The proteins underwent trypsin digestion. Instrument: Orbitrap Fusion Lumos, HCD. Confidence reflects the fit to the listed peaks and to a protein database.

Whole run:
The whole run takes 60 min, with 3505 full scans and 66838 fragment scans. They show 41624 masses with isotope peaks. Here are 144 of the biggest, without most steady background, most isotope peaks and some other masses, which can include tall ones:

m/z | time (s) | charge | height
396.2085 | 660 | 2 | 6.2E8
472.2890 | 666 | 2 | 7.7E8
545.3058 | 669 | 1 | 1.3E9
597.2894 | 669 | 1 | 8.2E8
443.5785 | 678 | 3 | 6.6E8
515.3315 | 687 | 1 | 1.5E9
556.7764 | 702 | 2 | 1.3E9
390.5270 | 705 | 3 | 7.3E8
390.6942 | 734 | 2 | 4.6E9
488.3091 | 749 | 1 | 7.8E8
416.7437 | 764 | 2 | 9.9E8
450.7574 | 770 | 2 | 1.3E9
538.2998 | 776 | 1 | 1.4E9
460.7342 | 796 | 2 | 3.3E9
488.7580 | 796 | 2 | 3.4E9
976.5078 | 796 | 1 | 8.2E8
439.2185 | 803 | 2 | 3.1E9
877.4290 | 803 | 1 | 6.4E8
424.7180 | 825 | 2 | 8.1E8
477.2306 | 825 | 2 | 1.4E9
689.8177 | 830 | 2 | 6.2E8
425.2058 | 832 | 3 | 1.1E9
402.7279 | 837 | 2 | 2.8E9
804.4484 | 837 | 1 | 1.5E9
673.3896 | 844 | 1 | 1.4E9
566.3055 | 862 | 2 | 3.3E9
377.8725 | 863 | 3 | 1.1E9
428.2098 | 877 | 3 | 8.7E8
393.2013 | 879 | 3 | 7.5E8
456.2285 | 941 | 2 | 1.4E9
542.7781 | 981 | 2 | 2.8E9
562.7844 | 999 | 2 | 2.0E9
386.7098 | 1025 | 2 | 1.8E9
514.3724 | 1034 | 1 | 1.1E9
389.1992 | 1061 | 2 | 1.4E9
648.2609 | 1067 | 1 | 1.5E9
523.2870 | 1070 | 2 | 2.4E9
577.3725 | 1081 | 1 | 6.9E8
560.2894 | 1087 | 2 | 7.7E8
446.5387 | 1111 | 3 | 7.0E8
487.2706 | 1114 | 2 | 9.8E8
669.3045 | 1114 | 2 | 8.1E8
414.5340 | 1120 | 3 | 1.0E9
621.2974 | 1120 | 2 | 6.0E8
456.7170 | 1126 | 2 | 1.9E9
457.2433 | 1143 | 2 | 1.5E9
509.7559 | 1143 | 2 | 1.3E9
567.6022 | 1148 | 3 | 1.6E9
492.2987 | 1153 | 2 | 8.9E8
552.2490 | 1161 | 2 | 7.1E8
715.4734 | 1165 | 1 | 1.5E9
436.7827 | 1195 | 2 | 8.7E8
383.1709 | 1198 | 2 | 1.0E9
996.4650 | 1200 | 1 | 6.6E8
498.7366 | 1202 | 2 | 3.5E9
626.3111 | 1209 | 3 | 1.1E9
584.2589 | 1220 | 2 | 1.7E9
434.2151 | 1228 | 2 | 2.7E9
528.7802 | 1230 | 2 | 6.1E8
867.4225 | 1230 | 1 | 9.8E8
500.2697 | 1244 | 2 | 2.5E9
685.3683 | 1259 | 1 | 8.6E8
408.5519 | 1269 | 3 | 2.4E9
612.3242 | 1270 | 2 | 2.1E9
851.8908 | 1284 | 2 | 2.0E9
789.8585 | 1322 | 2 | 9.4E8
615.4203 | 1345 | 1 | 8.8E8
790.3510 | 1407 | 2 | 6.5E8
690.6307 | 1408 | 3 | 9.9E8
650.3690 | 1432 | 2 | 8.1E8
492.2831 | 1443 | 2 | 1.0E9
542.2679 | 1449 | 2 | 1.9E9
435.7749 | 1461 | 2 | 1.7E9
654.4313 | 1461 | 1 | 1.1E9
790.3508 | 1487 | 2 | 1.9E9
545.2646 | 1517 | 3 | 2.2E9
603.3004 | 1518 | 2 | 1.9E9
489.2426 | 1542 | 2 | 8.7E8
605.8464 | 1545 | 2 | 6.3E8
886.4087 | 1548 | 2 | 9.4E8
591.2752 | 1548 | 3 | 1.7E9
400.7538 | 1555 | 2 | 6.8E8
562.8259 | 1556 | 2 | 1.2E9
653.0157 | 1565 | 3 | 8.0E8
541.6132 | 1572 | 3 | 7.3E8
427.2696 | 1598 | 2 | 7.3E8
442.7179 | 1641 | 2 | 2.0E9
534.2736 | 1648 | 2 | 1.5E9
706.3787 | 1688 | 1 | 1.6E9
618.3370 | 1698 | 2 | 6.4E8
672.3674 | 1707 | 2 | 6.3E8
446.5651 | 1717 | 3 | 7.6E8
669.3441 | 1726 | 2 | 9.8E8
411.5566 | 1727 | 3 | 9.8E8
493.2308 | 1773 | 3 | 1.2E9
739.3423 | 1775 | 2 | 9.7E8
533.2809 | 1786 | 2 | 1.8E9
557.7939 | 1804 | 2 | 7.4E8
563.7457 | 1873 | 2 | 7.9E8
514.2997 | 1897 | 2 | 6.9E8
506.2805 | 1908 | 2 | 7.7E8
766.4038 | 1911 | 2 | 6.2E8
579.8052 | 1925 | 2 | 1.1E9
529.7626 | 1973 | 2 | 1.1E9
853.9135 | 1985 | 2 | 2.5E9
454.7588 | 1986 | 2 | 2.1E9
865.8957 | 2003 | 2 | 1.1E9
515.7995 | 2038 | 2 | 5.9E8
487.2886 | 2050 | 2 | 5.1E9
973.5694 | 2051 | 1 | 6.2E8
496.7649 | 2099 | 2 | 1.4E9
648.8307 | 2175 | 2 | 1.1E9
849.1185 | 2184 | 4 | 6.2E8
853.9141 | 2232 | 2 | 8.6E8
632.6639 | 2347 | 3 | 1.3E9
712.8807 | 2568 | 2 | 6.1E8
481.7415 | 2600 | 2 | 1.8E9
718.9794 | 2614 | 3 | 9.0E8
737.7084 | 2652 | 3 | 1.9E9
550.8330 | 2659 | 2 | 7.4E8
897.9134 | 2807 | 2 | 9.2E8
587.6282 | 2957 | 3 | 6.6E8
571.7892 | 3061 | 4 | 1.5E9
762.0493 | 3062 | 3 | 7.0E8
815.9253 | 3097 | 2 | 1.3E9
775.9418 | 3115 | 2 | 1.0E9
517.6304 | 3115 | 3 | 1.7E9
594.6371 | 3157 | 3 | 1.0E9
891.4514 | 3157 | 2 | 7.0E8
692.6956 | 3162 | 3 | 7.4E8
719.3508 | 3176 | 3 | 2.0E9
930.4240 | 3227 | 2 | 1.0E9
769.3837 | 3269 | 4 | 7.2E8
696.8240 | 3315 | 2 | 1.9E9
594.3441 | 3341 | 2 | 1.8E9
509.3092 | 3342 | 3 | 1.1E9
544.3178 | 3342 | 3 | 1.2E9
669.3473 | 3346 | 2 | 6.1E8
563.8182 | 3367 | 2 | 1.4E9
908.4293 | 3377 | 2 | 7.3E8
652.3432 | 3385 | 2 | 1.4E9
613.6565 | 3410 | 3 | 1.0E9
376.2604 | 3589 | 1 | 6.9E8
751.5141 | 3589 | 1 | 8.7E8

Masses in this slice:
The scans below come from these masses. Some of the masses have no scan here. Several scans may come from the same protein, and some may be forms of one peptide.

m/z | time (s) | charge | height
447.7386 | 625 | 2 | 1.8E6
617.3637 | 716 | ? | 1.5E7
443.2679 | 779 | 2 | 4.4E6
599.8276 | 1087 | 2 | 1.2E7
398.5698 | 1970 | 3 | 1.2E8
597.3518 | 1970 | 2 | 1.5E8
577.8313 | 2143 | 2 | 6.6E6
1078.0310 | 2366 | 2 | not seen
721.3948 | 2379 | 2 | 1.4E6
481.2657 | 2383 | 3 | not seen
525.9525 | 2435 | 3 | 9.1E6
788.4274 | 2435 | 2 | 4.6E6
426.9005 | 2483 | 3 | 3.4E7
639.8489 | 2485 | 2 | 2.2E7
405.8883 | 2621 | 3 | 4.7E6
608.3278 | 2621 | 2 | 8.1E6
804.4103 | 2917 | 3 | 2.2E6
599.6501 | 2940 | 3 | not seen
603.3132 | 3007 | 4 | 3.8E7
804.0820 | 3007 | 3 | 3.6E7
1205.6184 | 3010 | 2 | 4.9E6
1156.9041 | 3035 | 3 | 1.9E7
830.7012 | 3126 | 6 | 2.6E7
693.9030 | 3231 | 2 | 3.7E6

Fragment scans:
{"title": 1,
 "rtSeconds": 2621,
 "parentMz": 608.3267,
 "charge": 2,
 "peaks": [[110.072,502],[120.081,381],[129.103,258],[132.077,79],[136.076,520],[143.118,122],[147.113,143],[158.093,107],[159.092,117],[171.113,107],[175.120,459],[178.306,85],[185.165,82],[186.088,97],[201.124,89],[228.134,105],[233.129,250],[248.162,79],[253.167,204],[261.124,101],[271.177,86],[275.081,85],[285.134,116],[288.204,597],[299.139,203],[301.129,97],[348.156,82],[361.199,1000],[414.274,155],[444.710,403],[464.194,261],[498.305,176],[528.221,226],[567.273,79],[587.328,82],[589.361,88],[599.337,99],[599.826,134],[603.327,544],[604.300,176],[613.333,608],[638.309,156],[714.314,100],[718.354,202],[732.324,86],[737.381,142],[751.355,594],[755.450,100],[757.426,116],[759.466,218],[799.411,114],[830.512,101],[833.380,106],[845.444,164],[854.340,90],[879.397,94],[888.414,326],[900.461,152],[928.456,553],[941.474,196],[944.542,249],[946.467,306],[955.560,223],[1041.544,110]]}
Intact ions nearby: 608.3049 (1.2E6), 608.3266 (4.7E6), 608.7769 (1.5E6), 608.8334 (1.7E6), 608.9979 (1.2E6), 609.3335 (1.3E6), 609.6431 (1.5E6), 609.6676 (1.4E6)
Peptide call: LRLDDWELR
Confidence: high, 99%
Ions assigned: 175.12: y(1), 288.20: y(2), 603.33: y(4), 718.35: y(5), 833.38: y(6), 946.47: y(7), 498.31: b(4), 613.33: b(5), 799.41: b(6), 928.46: b(7), 1041.54: b(8), 158.09: y(1)-NH3, 271.18: y(2)-NH3, 253.17: b(2)-NH3, 900.46: a(7), 159.09: imm(W)

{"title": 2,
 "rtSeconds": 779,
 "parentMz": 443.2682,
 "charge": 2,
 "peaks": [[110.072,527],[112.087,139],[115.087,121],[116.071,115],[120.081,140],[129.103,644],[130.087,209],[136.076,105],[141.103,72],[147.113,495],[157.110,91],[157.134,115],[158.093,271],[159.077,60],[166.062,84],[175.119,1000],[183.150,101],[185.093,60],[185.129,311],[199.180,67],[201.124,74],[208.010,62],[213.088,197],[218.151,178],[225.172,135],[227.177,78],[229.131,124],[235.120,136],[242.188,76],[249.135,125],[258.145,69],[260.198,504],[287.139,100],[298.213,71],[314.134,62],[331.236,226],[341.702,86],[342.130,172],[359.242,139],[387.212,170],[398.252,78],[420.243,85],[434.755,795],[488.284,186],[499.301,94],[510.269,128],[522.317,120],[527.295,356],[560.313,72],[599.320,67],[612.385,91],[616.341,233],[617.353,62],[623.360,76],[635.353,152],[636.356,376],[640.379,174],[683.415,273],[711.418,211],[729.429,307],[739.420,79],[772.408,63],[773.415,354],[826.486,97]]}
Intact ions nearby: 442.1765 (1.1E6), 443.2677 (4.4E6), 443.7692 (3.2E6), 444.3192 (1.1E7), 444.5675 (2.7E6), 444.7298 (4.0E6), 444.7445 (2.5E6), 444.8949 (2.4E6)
Peptide call: RLQELAR
Confidence: high, 99%
Ions assigned: 175.12: y(1), 359.24: y(3), 488.28: y(4), 616.34: y(5), 729.43: y(6), 398.25: b(3), 527.30: b(4), 640.38: b(5), 711.42: b(6), 157.11: y(1)-H2O, 158.09: y(1)-NH3, 229.13: y(2)-NH3, 599.32: y(5)-NH3, 510.27: b(4)-NH3, 499.30: a(4), 612.39: a(5), 434.76: prec-NH3^2+, 112.09: imm(R-NH3)

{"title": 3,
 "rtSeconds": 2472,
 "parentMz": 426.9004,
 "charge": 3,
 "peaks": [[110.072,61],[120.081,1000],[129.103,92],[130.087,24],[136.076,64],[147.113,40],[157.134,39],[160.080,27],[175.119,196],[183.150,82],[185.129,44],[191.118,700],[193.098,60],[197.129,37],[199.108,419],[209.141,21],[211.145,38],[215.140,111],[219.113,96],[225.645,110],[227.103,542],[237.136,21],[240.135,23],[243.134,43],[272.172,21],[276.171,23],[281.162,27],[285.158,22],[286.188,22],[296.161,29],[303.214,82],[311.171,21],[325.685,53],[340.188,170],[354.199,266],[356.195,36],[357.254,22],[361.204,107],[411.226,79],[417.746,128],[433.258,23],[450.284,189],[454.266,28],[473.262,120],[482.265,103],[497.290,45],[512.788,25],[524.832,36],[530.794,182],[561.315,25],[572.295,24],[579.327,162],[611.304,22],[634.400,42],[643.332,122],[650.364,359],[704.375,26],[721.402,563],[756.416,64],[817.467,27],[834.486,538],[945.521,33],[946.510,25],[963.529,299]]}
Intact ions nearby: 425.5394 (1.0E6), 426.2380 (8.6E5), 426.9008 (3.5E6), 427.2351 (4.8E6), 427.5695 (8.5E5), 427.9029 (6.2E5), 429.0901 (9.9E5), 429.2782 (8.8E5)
Peptide call: AFPELAAEFKR
Confidence: high, 99%
Ions assigned: 175.12: y(1), 303.21: y(2), 450.28: y(3), 225.65: y(3)^2+, 579.33: y(4), 650.36: y(5), 325.69: y(5)^2+, 721.40: y(6), 361.20: y(6)^2+, 834.49: y(7), 417.75: y(7)^2+, 963.53: y(8), 482.27: y(8)^2+, 530.79: y(9)^2+, 354.20: y(9)^3+, 219.11: b(2), 286.19: y(2)-NH3, 433.26: y(3)-NH3, 561.32: y(4)-H2O, 281.16: y(4)-H2O^2+, 704.38: y(6)-NH3, 817.47: y(7)-NH3, 945.52: y(8)-H2O, 946.51: y(8)-NH3, 473.26: y(8)-H2O^2+, 191.12: a(2), 157.13: internal LA-CO, 185.13: internal LA, 199.11: internal PE-CO, 215.14: internal EL-CO, 227.10: internal PE, 243.13: internal EL, 276.17: internal FK, 340.19: internal PEL, 411.23: internal PELA, 611.30: internal PELAAE, 120.08: imm(F)

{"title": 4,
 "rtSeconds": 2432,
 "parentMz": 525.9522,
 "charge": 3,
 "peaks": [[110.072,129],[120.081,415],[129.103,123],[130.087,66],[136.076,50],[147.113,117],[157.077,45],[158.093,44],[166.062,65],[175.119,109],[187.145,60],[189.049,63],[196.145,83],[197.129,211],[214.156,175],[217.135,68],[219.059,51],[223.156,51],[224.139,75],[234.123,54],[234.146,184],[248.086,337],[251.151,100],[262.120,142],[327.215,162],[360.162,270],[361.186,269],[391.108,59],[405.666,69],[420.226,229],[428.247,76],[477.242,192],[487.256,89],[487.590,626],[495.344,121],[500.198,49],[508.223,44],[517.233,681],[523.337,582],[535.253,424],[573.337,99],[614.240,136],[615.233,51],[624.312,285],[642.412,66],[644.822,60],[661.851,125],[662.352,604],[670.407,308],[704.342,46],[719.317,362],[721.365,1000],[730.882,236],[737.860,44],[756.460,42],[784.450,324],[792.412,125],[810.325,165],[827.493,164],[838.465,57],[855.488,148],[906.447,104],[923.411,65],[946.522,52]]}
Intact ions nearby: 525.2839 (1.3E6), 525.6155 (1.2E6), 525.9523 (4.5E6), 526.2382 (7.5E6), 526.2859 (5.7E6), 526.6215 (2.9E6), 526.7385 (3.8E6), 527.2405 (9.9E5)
Peptide call: R[Methyl]GVPVFNAPFSNTR
Confidence: fairly high, 85%
Next best: something unlisted, very low, 15%
Ions assigned: 175.12: y(1), 477.24: y(4), 624.31: y(5), 721.37: y(6), 361.19: y(6)^2+, 906.45: y(8), 327.22: b(3), 523.34: b(5), 670.41: b(6), 784.45: b(7), 855.49: b(8), 428.25: b(8)^2+, 158.09: y(1)-NH3, 704.34: y(6)-NH3, 838.47: b(8)-NH3, 495.34: a(5), 642.41: a(6), 827.49: a(8), 120.08: imm(F)

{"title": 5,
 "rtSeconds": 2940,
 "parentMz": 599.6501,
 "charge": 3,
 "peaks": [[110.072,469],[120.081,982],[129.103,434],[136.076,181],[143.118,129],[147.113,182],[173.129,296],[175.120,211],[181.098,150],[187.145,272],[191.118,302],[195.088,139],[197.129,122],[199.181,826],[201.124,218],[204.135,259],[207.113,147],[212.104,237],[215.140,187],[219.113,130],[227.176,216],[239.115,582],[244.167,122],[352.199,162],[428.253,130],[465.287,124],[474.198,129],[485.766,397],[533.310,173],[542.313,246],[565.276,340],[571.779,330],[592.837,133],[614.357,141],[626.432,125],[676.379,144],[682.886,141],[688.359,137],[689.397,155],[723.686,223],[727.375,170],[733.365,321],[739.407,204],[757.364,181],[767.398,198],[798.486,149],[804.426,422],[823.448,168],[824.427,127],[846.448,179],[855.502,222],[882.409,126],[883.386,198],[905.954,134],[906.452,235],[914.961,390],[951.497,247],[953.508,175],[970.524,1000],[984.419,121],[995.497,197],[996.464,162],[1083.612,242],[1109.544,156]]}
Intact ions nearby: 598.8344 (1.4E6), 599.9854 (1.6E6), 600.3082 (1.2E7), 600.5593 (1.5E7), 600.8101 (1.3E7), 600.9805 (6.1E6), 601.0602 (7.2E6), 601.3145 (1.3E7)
Peptide call: HADQLPALFN[Deamidated]GVSIGTR
Confidence: medium, 80%
Next best: something unlisted, very low, 20%
Ions assigned: 175.12: y(1), 533.31: y(5), 689.40: y(7), 804.43: y(8), 951.50: y(9), 565.28: b(5), 733.37: b(7), 846.45: b(8), 110.07: imm(H), 120.08: imm(F)

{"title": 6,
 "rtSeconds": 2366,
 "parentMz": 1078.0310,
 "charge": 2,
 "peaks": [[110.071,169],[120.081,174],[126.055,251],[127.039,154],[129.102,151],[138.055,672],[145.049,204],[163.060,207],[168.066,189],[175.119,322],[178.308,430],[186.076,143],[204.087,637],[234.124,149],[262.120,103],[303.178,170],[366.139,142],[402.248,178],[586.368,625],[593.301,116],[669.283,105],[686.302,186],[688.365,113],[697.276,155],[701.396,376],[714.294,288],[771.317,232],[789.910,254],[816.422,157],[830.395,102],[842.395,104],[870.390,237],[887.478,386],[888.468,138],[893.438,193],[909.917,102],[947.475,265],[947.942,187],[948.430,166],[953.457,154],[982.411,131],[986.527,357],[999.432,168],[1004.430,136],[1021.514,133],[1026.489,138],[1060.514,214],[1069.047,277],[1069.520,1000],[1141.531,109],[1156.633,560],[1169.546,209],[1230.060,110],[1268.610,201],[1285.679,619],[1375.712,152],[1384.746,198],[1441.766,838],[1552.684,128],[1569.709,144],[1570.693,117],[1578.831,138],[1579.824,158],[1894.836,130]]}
Peptide call: NFSNNHGVEGPIADDAIVQR as its M+2 isotope
Confidence: high, 99%
Ions assigned: 175.12: y(1), 303.18: y(2), 402.25: y(3), 586.37: y(5), 701.40: y(6), 816.42: y(7), 262.12: b(2), 714.29: b(6), 771.32: b(7), 870.39: b(8), 999.43: b(9), 697.28: b(6)-NH3, 982.41: b(9)-NH3, 234.12: a(2), 686.30: a(6), 842.40: a(8), 110.07: imm(H), 120.08: imm(F)

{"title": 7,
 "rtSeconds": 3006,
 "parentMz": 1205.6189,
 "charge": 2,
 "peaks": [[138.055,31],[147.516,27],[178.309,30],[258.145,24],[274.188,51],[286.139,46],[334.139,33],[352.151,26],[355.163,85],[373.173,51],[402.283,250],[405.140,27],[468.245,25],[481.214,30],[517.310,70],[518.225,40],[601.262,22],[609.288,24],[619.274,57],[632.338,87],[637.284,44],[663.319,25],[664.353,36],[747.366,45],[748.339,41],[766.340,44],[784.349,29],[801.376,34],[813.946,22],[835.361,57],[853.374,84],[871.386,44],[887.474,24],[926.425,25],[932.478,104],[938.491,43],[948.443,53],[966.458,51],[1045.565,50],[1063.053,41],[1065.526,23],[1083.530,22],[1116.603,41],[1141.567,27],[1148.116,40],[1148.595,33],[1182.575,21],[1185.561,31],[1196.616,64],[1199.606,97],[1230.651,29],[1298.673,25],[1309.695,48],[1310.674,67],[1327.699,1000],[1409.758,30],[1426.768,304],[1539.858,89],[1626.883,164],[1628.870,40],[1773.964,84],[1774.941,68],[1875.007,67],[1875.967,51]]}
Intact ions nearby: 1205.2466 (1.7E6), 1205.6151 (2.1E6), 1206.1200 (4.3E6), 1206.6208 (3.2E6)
Peptide call: DGISYTFSIVPNALGKDDDVRK
Confidence: high, 99%
Ions assigned: 402.28: y(3), 517.31: y(4), 632.34: y(5), 747.37: y(6), 932.48: y(8), 1045.57: y(9), 1116.60: y(10), 1230.65: y(11), 1327.70: y(12), 664.35: y(12)^2+, 1426.77: y(13), 1539.86: y(14), 1626.88: y(15), 813.95: y(15)^2+, 1773.96: y(16), 887.47: y(16)^2+, 1875.01: y(17), 1063.05: y(19)^2+, 286.14: b(3), 373.17: b(4), 637.28: b(6), 784.35: b(7), 871.39: b(8), 1083.53: b(10), 1309.70: y(12)-H2O, 1310.67: y(12)-NH3, 355.16: b(4)-H2O, 518.23: b(5)-H2O, 619.27: b(6)-H2O, 766.34: b(7)-H2O, 853.37: b(8)-H2O, 966.46: b(9)-H2O, 1065.53: b(10)-H2O, 258.15: a(3), 609.29: a(6), 1196.62: prec-H2O^2+, 334.14: internal SYT-H2O, 352.15: internal SYT

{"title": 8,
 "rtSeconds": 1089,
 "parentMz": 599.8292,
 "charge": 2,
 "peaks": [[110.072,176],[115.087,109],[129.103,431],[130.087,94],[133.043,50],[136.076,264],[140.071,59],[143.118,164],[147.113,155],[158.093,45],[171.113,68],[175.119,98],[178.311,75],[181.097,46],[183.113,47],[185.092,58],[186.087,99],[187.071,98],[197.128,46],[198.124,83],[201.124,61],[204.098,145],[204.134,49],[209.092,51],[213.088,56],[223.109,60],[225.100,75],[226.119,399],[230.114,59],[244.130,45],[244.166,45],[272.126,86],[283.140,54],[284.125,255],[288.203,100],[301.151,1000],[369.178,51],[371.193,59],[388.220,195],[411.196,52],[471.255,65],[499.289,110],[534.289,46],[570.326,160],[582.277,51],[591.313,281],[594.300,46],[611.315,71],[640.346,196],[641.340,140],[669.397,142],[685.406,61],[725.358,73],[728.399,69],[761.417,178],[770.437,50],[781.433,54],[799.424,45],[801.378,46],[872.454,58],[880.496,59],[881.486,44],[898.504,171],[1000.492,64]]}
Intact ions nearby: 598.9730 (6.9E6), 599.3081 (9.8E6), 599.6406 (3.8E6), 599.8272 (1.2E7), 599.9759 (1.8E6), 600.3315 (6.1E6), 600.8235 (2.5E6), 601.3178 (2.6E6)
Peptide call: GIKD[Carbamidomethyl]VVTQPQG
Confidence: low, 45%
Next best: GIK[Carbamidomethyl]DVVTQPQG, very low, 20%; [Carbamidomethyl]-GIKDVVTQPQG, very low, 5%; something unlisted, very low, 30%
These differ only in where the modification sits.
Ions assigned, taking the likeliest candidate: 204.10: y(2), 301.15: y(3), 728.40: y(7), 171.11: b(2), 471.26: b(4), 570.33: b(5), 669.40: b(6), 770.44: b(7), 898.50: b(8), 186.09: y(2)-H2O, 187.07: y(2)-NH3, 283.14: y(3)-H2O, 284.13: y(3)-NH3, 411.20: y(4)-H2O, 611.32: y(6)-H2O, 880.50: b(8)-H2O, 881.49: b(8)-NH3, 143.12: a(2), 591.31: prec-NH3^2+, 371.19: internal D[Carbamidomethyl]VV, 499.29: internal KD[Carbamidomethyl]VV

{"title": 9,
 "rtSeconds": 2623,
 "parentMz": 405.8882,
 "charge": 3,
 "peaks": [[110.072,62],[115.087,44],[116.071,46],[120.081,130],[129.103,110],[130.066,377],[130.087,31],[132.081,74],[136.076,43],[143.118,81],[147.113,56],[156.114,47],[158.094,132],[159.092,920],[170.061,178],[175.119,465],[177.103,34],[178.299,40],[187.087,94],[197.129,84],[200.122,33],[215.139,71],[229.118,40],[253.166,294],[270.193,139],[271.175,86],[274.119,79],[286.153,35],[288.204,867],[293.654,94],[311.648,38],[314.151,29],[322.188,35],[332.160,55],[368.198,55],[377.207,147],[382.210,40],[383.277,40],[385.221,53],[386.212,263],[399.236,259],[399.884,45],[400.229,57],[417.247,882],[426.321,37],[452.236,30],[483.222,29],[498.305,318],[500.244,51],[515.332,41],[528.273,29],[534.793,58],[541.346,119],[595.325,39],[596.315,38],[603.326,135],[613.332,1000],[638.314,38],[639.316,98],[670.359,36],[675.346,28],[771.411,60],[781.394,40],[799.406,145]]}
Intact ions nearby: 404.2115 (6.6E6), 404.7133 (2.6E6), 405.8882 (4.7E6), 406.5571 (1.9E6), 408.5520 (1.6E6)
The same neutral mass as scan 1, in a different charge state and at about the same time. The peaks in common include that scan's b(4), b(5), b(6), y(1), y(2) and y(4).
Peptide call: LRLDDWELR
Confidence: high, 99%
Ions assigned: 175.12: y(1), 288.20: y(2), 417.25: y(3), 603.33: y(4), 270.19: b(2), 383.28: b(3), 498.31: b(4), 613.33: b(5), 799.41: b(6), 158.09: y(1)-NH3, 271.18: y(2)-NH3, 399.24: y(3)-H2O, 200.12: y(3)-H2O^2+, 293.65: y(4)-NH3^2+, 253.17: b(2)-NH3, 595.33: b(5)-H2O, 781.39: b(6)-H2O, 399.88: prec-H2O^3+, 229.12: internal LD, 385.22: internal RLD, 500.24: internal RLDD, 159.09: imm(W)

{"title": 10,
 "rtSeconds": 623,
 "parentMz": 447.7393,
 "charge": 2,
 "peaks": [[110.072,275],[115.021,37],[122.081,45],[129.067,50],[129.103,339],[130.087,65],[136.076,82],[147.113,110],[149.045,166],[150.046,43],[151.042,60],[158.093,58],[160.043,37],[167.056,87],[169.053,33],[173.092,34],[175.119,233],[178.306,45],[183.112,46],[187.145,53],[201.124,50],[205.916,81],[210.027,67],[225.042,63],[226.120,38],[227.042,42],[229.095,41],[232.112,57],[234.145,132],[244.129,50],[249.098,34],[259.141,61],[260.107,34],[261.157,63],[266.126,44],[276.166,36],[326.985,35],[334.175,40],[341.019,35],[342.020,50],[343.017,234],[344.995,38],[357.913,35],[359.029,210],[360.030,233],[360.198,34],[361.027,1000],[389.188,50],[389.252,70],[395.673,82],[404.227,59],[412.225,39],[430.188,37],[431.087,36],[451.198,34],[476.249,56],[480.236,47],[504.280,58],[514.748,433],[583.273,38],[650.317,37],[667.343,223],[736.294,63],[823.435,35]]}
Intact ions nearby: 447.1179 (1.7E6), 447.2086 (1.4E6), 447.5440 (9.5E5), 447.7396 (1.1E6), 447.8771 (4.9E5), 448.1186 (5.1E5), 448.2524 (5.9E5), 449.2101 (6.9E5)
Peptide call: AGVYDKNK
Confidence: high, 99%
Ions assigned: 147.11: y(1), 261.16: y(2), 389.25: y(3), 504.28: y(4), 667.34: y(5), 334.18: y(5)^2+, 823.44: y(7), 412.23: y(7)^2+, 129.07: b(2), 129.10: y(1)-H2O, 130.09: y(1)-NH3, 244.13: y(2)-NH3, 650.32: y(5)-NH3, 136.08: imm(Y)

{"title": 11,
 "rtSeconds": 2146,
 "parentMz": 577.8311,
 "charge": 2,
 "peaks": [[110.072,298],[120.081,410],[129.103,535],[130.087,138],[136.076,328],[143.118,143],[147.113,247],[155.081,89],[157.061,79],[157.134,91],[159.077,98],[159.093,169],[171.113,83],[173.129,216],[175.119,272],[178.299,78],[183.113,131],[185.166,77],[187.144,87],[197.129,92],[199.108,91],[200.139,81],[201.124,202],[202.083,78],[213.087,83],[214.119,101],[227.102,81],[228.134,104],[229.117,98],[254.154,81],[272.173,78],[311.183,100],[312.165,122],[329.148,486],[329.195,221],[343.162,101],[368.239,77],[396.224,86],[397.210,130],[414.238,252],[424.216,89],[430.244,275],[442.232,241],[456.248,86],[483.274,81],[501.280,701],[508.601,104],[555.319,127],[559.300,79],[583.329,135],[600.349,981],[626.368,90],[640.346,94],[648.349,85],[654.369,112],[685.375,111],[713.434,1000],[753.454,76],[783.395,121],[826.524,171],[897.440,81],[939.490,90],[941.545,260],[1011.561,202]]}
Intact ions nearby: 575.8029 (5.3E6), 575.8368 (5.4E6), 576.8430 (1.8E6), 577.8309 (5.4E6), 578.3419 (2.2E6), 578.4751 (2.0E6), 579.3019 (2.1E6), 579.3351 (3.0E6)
Peptide call: no reliable match

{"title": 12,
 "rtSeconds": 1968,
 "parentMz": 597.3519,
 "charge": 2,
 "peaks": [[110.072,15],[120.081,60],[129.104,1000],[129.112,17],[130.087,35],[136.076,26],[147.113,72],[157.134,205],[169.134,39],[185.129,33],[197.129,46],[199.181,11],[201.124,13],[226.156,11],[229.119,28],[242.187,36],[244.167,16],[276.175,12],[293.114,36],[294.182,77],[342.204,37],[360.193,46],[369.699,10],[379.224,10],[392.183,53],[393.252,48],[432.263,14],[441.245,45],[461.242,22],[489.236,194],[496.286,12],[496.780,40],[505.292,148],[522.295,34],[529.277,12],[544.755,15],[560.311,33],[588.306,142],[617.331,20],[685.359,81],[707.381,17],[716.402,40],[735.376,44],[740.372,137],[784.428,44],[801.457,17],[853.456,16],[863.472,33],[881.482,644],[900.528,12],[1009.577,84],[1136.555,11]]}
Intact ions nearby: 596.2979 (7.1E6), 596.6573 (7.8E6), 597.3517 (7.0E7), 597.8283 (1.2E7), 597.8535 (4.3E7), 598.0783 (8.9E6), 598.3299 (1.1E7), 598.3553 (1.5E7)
Peptide call: AIKPVYEVFK
Confidence: high, 99%
Ions assigned: 147.11: y(1), 294.18: y(2), 393.25: y(3), 522.30: y(4), 685.36: y(5), 784.43: y(6), 881.48: y(7), 441.25: y(7)^2+, 1009.58: y(8), 505.29: y(8)^2+, 185.13: b(2), 801.46: b(7), 900.53: b(8), 129.10: y(1)-H2O, 130.09: y(1)-NH3, 276.18: y(2)-H2O, 863.47: y(7)-H2O, 496.29: y(8)-H2O^2+, 496.78: y(8)-NH3^2+, 157.13: a(2), 169.13: internal PV-CO, 197.13: internal PV, 226.16: internal KP, 242.19: internal IK, 293.11: internal YE, 360.19: internal PVY, 392.18: internal VYE, 489.24: internal PVYE, 588.31: internal PVYEV, 735.38: internal PVYEVF, 120.08: imm(F), 136.08: imm(Y)
Probably co-isolated: IDIIPNPQER (2+, m/z 597.83): 229.12: b(2), 342.20: b(3), 529.28: y(4), 740.37: y(6), 853.46: y(7)

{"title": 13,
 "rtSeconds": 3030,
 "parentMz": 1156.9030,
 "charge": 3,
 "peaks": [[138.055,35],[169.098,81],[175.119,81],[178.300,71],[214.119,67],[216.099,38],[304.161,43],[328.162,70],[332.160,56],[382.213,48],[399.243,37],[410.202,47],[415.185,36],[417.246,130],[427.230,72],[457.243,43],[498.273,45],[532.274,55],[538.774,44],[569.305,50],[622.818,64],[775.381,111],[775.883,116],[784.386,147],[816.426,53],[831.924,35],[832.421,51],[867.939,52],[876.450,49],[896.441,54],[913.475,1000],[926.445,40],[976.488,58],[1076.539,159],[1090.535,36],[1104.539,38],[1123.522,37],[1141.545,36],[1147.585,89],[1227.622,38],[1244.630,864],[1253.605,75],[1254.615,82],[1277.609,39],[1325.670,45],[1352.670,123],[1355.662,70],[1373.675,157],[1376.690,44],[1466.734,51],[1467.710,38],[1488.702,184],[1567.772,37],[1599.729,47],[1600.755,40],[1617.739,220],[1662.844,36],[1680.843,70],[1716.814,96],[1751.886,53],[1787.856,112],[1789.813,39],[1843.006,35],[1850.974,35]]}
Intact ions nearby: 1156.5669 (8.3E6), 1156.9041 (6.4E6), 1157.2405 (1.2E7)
Peptide call: none found

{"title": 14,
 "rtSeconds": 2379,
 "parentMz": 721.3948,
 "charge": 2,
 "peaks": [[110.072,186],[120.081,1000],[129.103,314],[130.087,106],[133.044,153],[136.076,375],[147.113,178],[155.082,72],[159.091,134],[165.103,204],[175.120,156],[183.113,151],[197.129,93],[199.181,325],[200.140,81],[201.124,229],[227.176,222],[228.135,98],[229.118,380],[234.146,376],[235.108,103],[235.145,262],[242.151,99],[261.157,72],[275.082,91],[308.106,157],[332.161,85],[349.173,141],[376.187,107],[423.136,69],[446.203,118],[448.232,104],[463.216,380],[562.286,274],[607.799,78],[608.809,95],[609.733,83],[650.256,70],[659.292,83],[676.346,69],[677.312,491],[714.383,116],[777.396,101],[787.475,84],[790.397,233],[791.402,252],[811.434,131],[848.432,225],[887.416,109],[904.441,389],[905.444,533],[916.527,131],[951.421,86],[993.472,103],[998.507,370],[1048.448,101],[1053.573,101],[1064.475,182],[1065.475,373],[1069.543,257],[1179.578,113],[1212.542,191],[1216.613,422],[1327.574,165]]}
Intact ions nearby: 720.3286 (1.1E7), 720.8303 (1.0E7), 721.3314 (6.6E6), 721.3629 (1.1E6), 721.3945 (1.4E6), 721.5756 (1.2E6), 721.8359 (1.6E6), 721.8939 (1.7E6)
Peptide call: AAVFHEGLSIIER
Confidence: fairly high, 90%
Ions assigned: 175.12: y(1), 787.48: y(7), 1053.57: y(9), 242.15: b(3), 110.07: imm(H), 120.08: imm(F)
Probably co-isolated: LDFC[Carbamidomethyl]NLDVNDSK (2+, m/z 720.33): 147.11: y(1), 229.12: b(2), 234.15: y(2), 349.17: y(3), 376.19: b(3), 463.22: y(4), 562.29: y(5), 677.31: y(6), 790.40: y(7), 904.44: y(8), 1064.48: y(9)

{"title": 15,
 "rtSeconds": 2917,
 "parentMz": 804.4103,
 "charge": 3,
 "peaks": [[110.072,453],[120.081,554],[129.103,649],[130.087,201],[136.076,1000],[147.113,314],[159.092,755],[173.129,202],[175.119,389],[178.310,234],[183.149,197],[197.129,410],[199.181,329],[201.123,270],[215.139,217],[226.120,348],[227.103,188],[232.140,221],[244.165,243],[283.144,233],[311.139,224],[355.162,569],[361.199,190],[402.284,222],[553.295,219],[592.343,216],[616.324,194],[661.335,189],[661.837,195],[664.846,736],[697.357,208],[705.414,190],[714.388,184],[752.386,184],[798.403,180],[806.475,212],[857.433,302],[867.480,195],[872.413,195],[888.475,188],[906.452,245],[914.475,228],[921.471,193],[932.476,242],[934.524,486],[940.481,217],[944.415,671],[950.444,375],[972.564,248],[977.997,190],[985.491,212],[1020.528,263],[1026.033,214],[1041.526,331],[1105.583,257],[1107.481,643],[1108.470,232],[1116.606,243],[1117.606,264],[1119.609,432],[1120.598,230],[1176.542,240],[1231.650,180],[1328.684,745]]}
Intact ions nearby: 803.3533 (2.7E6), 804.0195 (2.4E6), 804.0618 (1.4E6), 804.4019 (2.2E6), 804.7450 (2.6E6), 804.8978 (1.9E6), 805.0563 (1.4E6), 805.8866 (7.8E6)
Relative to scan 7, the neutral mass is about 0.99 Da heavier. The peaks in common include scan 7's y(3), y(8) and y(10). Moved by the same mass, divided by the ion's charge: that scan's y(11) to 1231.65, y(12) to 1328.68, y(12)^2+ to 664.85.
Peptide call: DGISYTFSIVPN[Deamidated]ALGKDDDVRK
Confidence: fairly high, 90%
Ions assigned: 147.11: y(1), 402.28: y(3), 932.48: y(8), 1116.61: y(10), 1231.65: y(11), 616.32: y(11)^2+, 1328.68: y(12), 664.85: y(12)^2+, 714.39: y(13)^2+, 129.10: y(1)-H2O, 130.09: y(1)-NH3, 914.48: y(8)-H2O, 355.16: b(4)-H2O, 798.40: prec-H2O^3+, 120.08: imm(F), 136.08: imm(Y), 1117.61: y(10) 13C

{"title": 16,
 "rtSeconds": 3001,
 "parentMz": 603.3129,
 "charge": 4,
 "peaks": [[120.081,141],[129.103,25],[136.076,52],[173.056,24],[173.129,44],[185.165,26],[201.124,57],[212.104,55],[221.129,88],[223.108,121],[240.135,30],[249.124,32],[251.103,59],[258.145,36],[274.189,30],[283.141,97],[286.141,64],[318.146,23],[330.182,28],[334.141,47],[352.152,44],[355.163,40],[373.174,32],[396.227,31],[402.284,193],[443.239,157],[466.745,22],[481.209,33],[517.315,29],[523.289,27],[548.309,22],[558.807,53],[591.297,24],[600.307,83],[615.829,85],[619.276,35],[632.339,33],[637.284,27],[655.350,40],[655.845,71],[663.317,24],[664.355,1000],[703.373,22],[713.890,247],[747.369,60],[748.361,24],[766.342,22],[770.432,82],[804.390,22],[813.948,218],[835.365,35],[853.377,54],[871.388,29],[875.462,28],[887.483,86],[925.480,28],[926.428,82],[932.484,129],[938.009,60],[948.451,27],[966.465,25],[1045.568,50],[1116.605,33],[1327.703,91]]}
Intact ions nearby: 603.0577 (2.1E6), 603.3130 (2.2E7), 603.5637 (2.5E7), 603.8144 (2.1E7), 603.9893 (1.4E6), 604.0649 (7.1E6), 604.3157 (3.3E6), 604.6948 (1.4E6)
The same neutral mass as scan 7, in a different charge state and at about the same time. Recurring here: scan 7's y(6), y(8), y(9), y(10), y(12), y(12)^2+, y(15)^2+ and y(16)^2+.
Peptide call: DGISYTFSIVPNALGKDDDVRK
Confidence: high, 99%
Ions assigned: 402.28: y(3), 517.32: y(4), 632.34: y(5), 747.37: y(6), 875.46: y(7), 932.48: y(8), 466.75: y(8)^2+, 1045.57: y(9), 523.29: y(9)^2+, 1116.61: y(10), 558.81: y(10)^2+, 615.83: y(11)^2+, 1327.70: y(12), 664.36: y(12)^2+, 443.24: y(12)^3+, 713.89: y(13)^2+, 770.43: y(14)^2+, 813.95: y(15)^2+, 887.48: y(16)^2+, 938.01: y(17)^2+, 173.06: b(2), 286.14: b(3), 373.17: b(4), 637.28: b(6), 871.39: b(8), 129.10: y(1)-H2O, 655.35: y(12)-H2O^2+, 655.85: y(12)-NH3^2+, 355.16: b(4)-H2O, 619.28: b(6)-H2O, 766.34: b(7)-H2O, 853.38: b(8)-H2O, 966.47: b(9)-H2O, 258.15: a(3), 173.13: internal IS-CO, 201.12: internal IS, 212.10: internal PN, 221.13: internal TF-CO, 223.11: internal SY-CO, 249.12: internal TF, 251.10: internal SY, 283.14: internal PNA, 334.14: internal SYT-H2O, 352.15: internal SYT, 396.23: internal PNAL, 120.08: imm(F), 136.08: imm(Y)

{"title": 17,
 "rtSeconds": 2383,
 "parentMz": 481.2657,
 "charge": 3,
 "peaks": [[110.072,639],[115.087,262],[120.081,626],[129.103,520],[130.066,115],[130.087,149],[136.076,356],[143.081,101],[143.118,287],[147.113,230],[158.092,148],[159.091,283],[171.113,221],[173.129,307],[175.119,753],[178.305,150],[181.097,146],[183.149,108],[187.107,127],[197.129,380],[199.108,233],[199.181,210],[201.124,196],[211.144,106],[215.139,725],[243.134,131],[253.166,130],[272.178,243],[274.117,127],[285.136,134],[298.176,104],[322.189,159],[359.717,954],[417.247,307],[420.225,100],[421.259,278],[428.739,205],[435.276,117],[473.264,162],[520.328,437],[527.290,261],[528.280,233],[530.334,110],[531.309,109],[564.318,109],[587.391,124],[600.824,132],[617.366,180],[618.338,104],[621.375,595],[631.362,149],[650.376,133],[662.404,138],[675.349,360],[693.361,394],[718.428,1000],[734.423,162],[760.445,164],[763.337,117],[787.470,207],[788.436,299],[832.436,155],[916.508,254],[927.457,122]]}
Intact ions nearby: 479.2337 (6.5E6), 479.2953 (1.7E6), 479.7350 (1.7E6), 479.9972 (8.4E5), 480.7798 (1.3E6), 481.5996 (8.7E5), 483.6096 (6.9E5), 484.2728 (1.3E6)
Peptide call: AAVFHEGLSIIER
Confidence: high, 99%
Ions assigned: 175.12: y(1), 417.25: y(3), 530.33: y(4), 617.37: y(5), 787.47: y(7), 916.51: y(8), 527.29: y(9)^2+, 600.82: y(10)^2+, 143.08: b(2), 158.09: y(1)-NH3, 115.09: a(2), 110.07: imm(H), 120.08: imm(F)

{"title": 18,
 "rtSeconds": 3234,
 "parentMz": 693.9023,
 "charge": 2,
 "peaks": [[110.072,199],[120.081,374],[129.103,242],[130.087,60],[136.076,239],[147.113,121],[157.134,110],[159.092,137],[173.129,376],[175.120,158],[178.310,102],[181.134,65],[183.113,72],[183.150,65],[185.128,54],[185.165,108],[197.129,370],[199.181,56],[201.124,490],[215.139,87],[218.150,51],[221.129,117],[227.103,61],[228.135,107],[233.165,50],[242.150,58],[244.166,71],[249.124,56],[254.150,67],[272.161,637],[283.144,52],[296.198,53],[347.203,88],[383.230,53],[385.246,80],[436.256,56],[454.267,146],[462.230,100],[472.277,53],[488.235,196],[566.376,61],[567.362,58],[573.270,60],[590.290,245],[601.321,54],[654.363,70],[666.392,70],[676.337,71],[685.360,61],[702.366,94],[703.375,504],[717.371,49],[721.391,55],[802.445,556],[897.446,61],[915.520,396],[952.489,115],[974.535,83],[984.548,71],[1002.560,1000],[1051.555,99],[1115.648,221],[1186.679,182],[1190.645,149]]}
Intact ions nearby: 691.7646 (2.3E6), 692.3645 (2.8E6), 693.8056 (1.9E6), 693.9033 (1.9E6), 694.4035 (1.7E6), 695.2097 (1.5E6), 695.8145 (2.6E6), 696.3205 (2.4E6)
Peptide call: SLAISLVLQDTAR
Confidence: high, 99%
Ions assigned: 175.12: y(1), 347.20: y(3), 462.23: y(4), 590.29: y(5), 703.38: y(6), 802.45: y(7), 915.52: y(8), 1002.56: y(9), 1115.65: y(10), 1186.68: y(11), 201.12: b(2), 272.16: b(3), 385.25: b(4), 472.28: b(5), 573.27: y(5)-NH3, 685.36: y(6)-H2O, 984.55: y(9)-H2O, 183.11: b(2)-H2O, 254.15: b(3)-H2O, 454.27: b(5)-H2O, 173.13: a(2), 244.17: a(3), 157.13: internal LA-CO, 185.13: internal LA, 242.15: internal LQ

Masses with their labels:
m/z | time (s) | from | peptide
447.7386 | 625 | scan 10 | AGVYDKNK
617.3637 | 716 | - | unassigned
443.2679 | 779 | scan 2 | RLQELAR
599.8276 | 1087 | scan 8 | GIKD[Carbamidomethyl]VVTQPQG (only a guess)
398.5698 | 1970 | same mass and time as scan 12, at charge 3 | AIKPVYEVFK
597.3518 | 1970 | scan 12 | AIKPVYEVFK
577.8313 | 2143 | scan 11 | unassigned
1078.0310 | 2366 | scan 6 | NFSNNHGVEGPIADDAIVQR as its M+2 isotope
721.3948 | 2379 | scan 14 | AAVFHEGLSIIER
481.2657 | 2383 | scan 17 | AAVFHEGLSIIER
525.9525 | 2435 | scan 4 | R[Methyl]GVPVFNAPFSNTR
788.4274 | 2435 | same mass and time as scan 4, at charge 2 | R[Methyl]GVPVFNAPFSNTR
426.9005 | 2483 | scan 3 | AFPELAAEFKR
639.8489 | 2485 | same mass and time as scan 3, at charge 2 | AFPELAAEFKR
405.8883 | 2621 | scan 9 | LRLDDWELR
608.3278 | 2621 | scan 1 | LRLDDWELR
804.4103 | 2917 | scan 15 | DGISYTFSIVPN[Deamidated]ALGKDDDVRK
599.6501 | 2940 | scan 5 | HADQLPALFN[Deamidated]GVSIGTR (uncertain)
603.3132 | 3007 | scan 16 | DGISYTFSIVPNALGKDDDVRK
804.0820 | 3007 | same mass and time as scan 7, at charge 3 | DGISYTFSIVPNALGKDDDVRK
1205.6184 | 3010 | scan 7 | DGISYTFSIVPNALGKDDDVRK
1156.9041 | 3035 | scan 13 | unassigned
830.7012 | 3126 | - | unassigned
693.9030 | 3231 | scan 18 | SLAISLVLQDTAR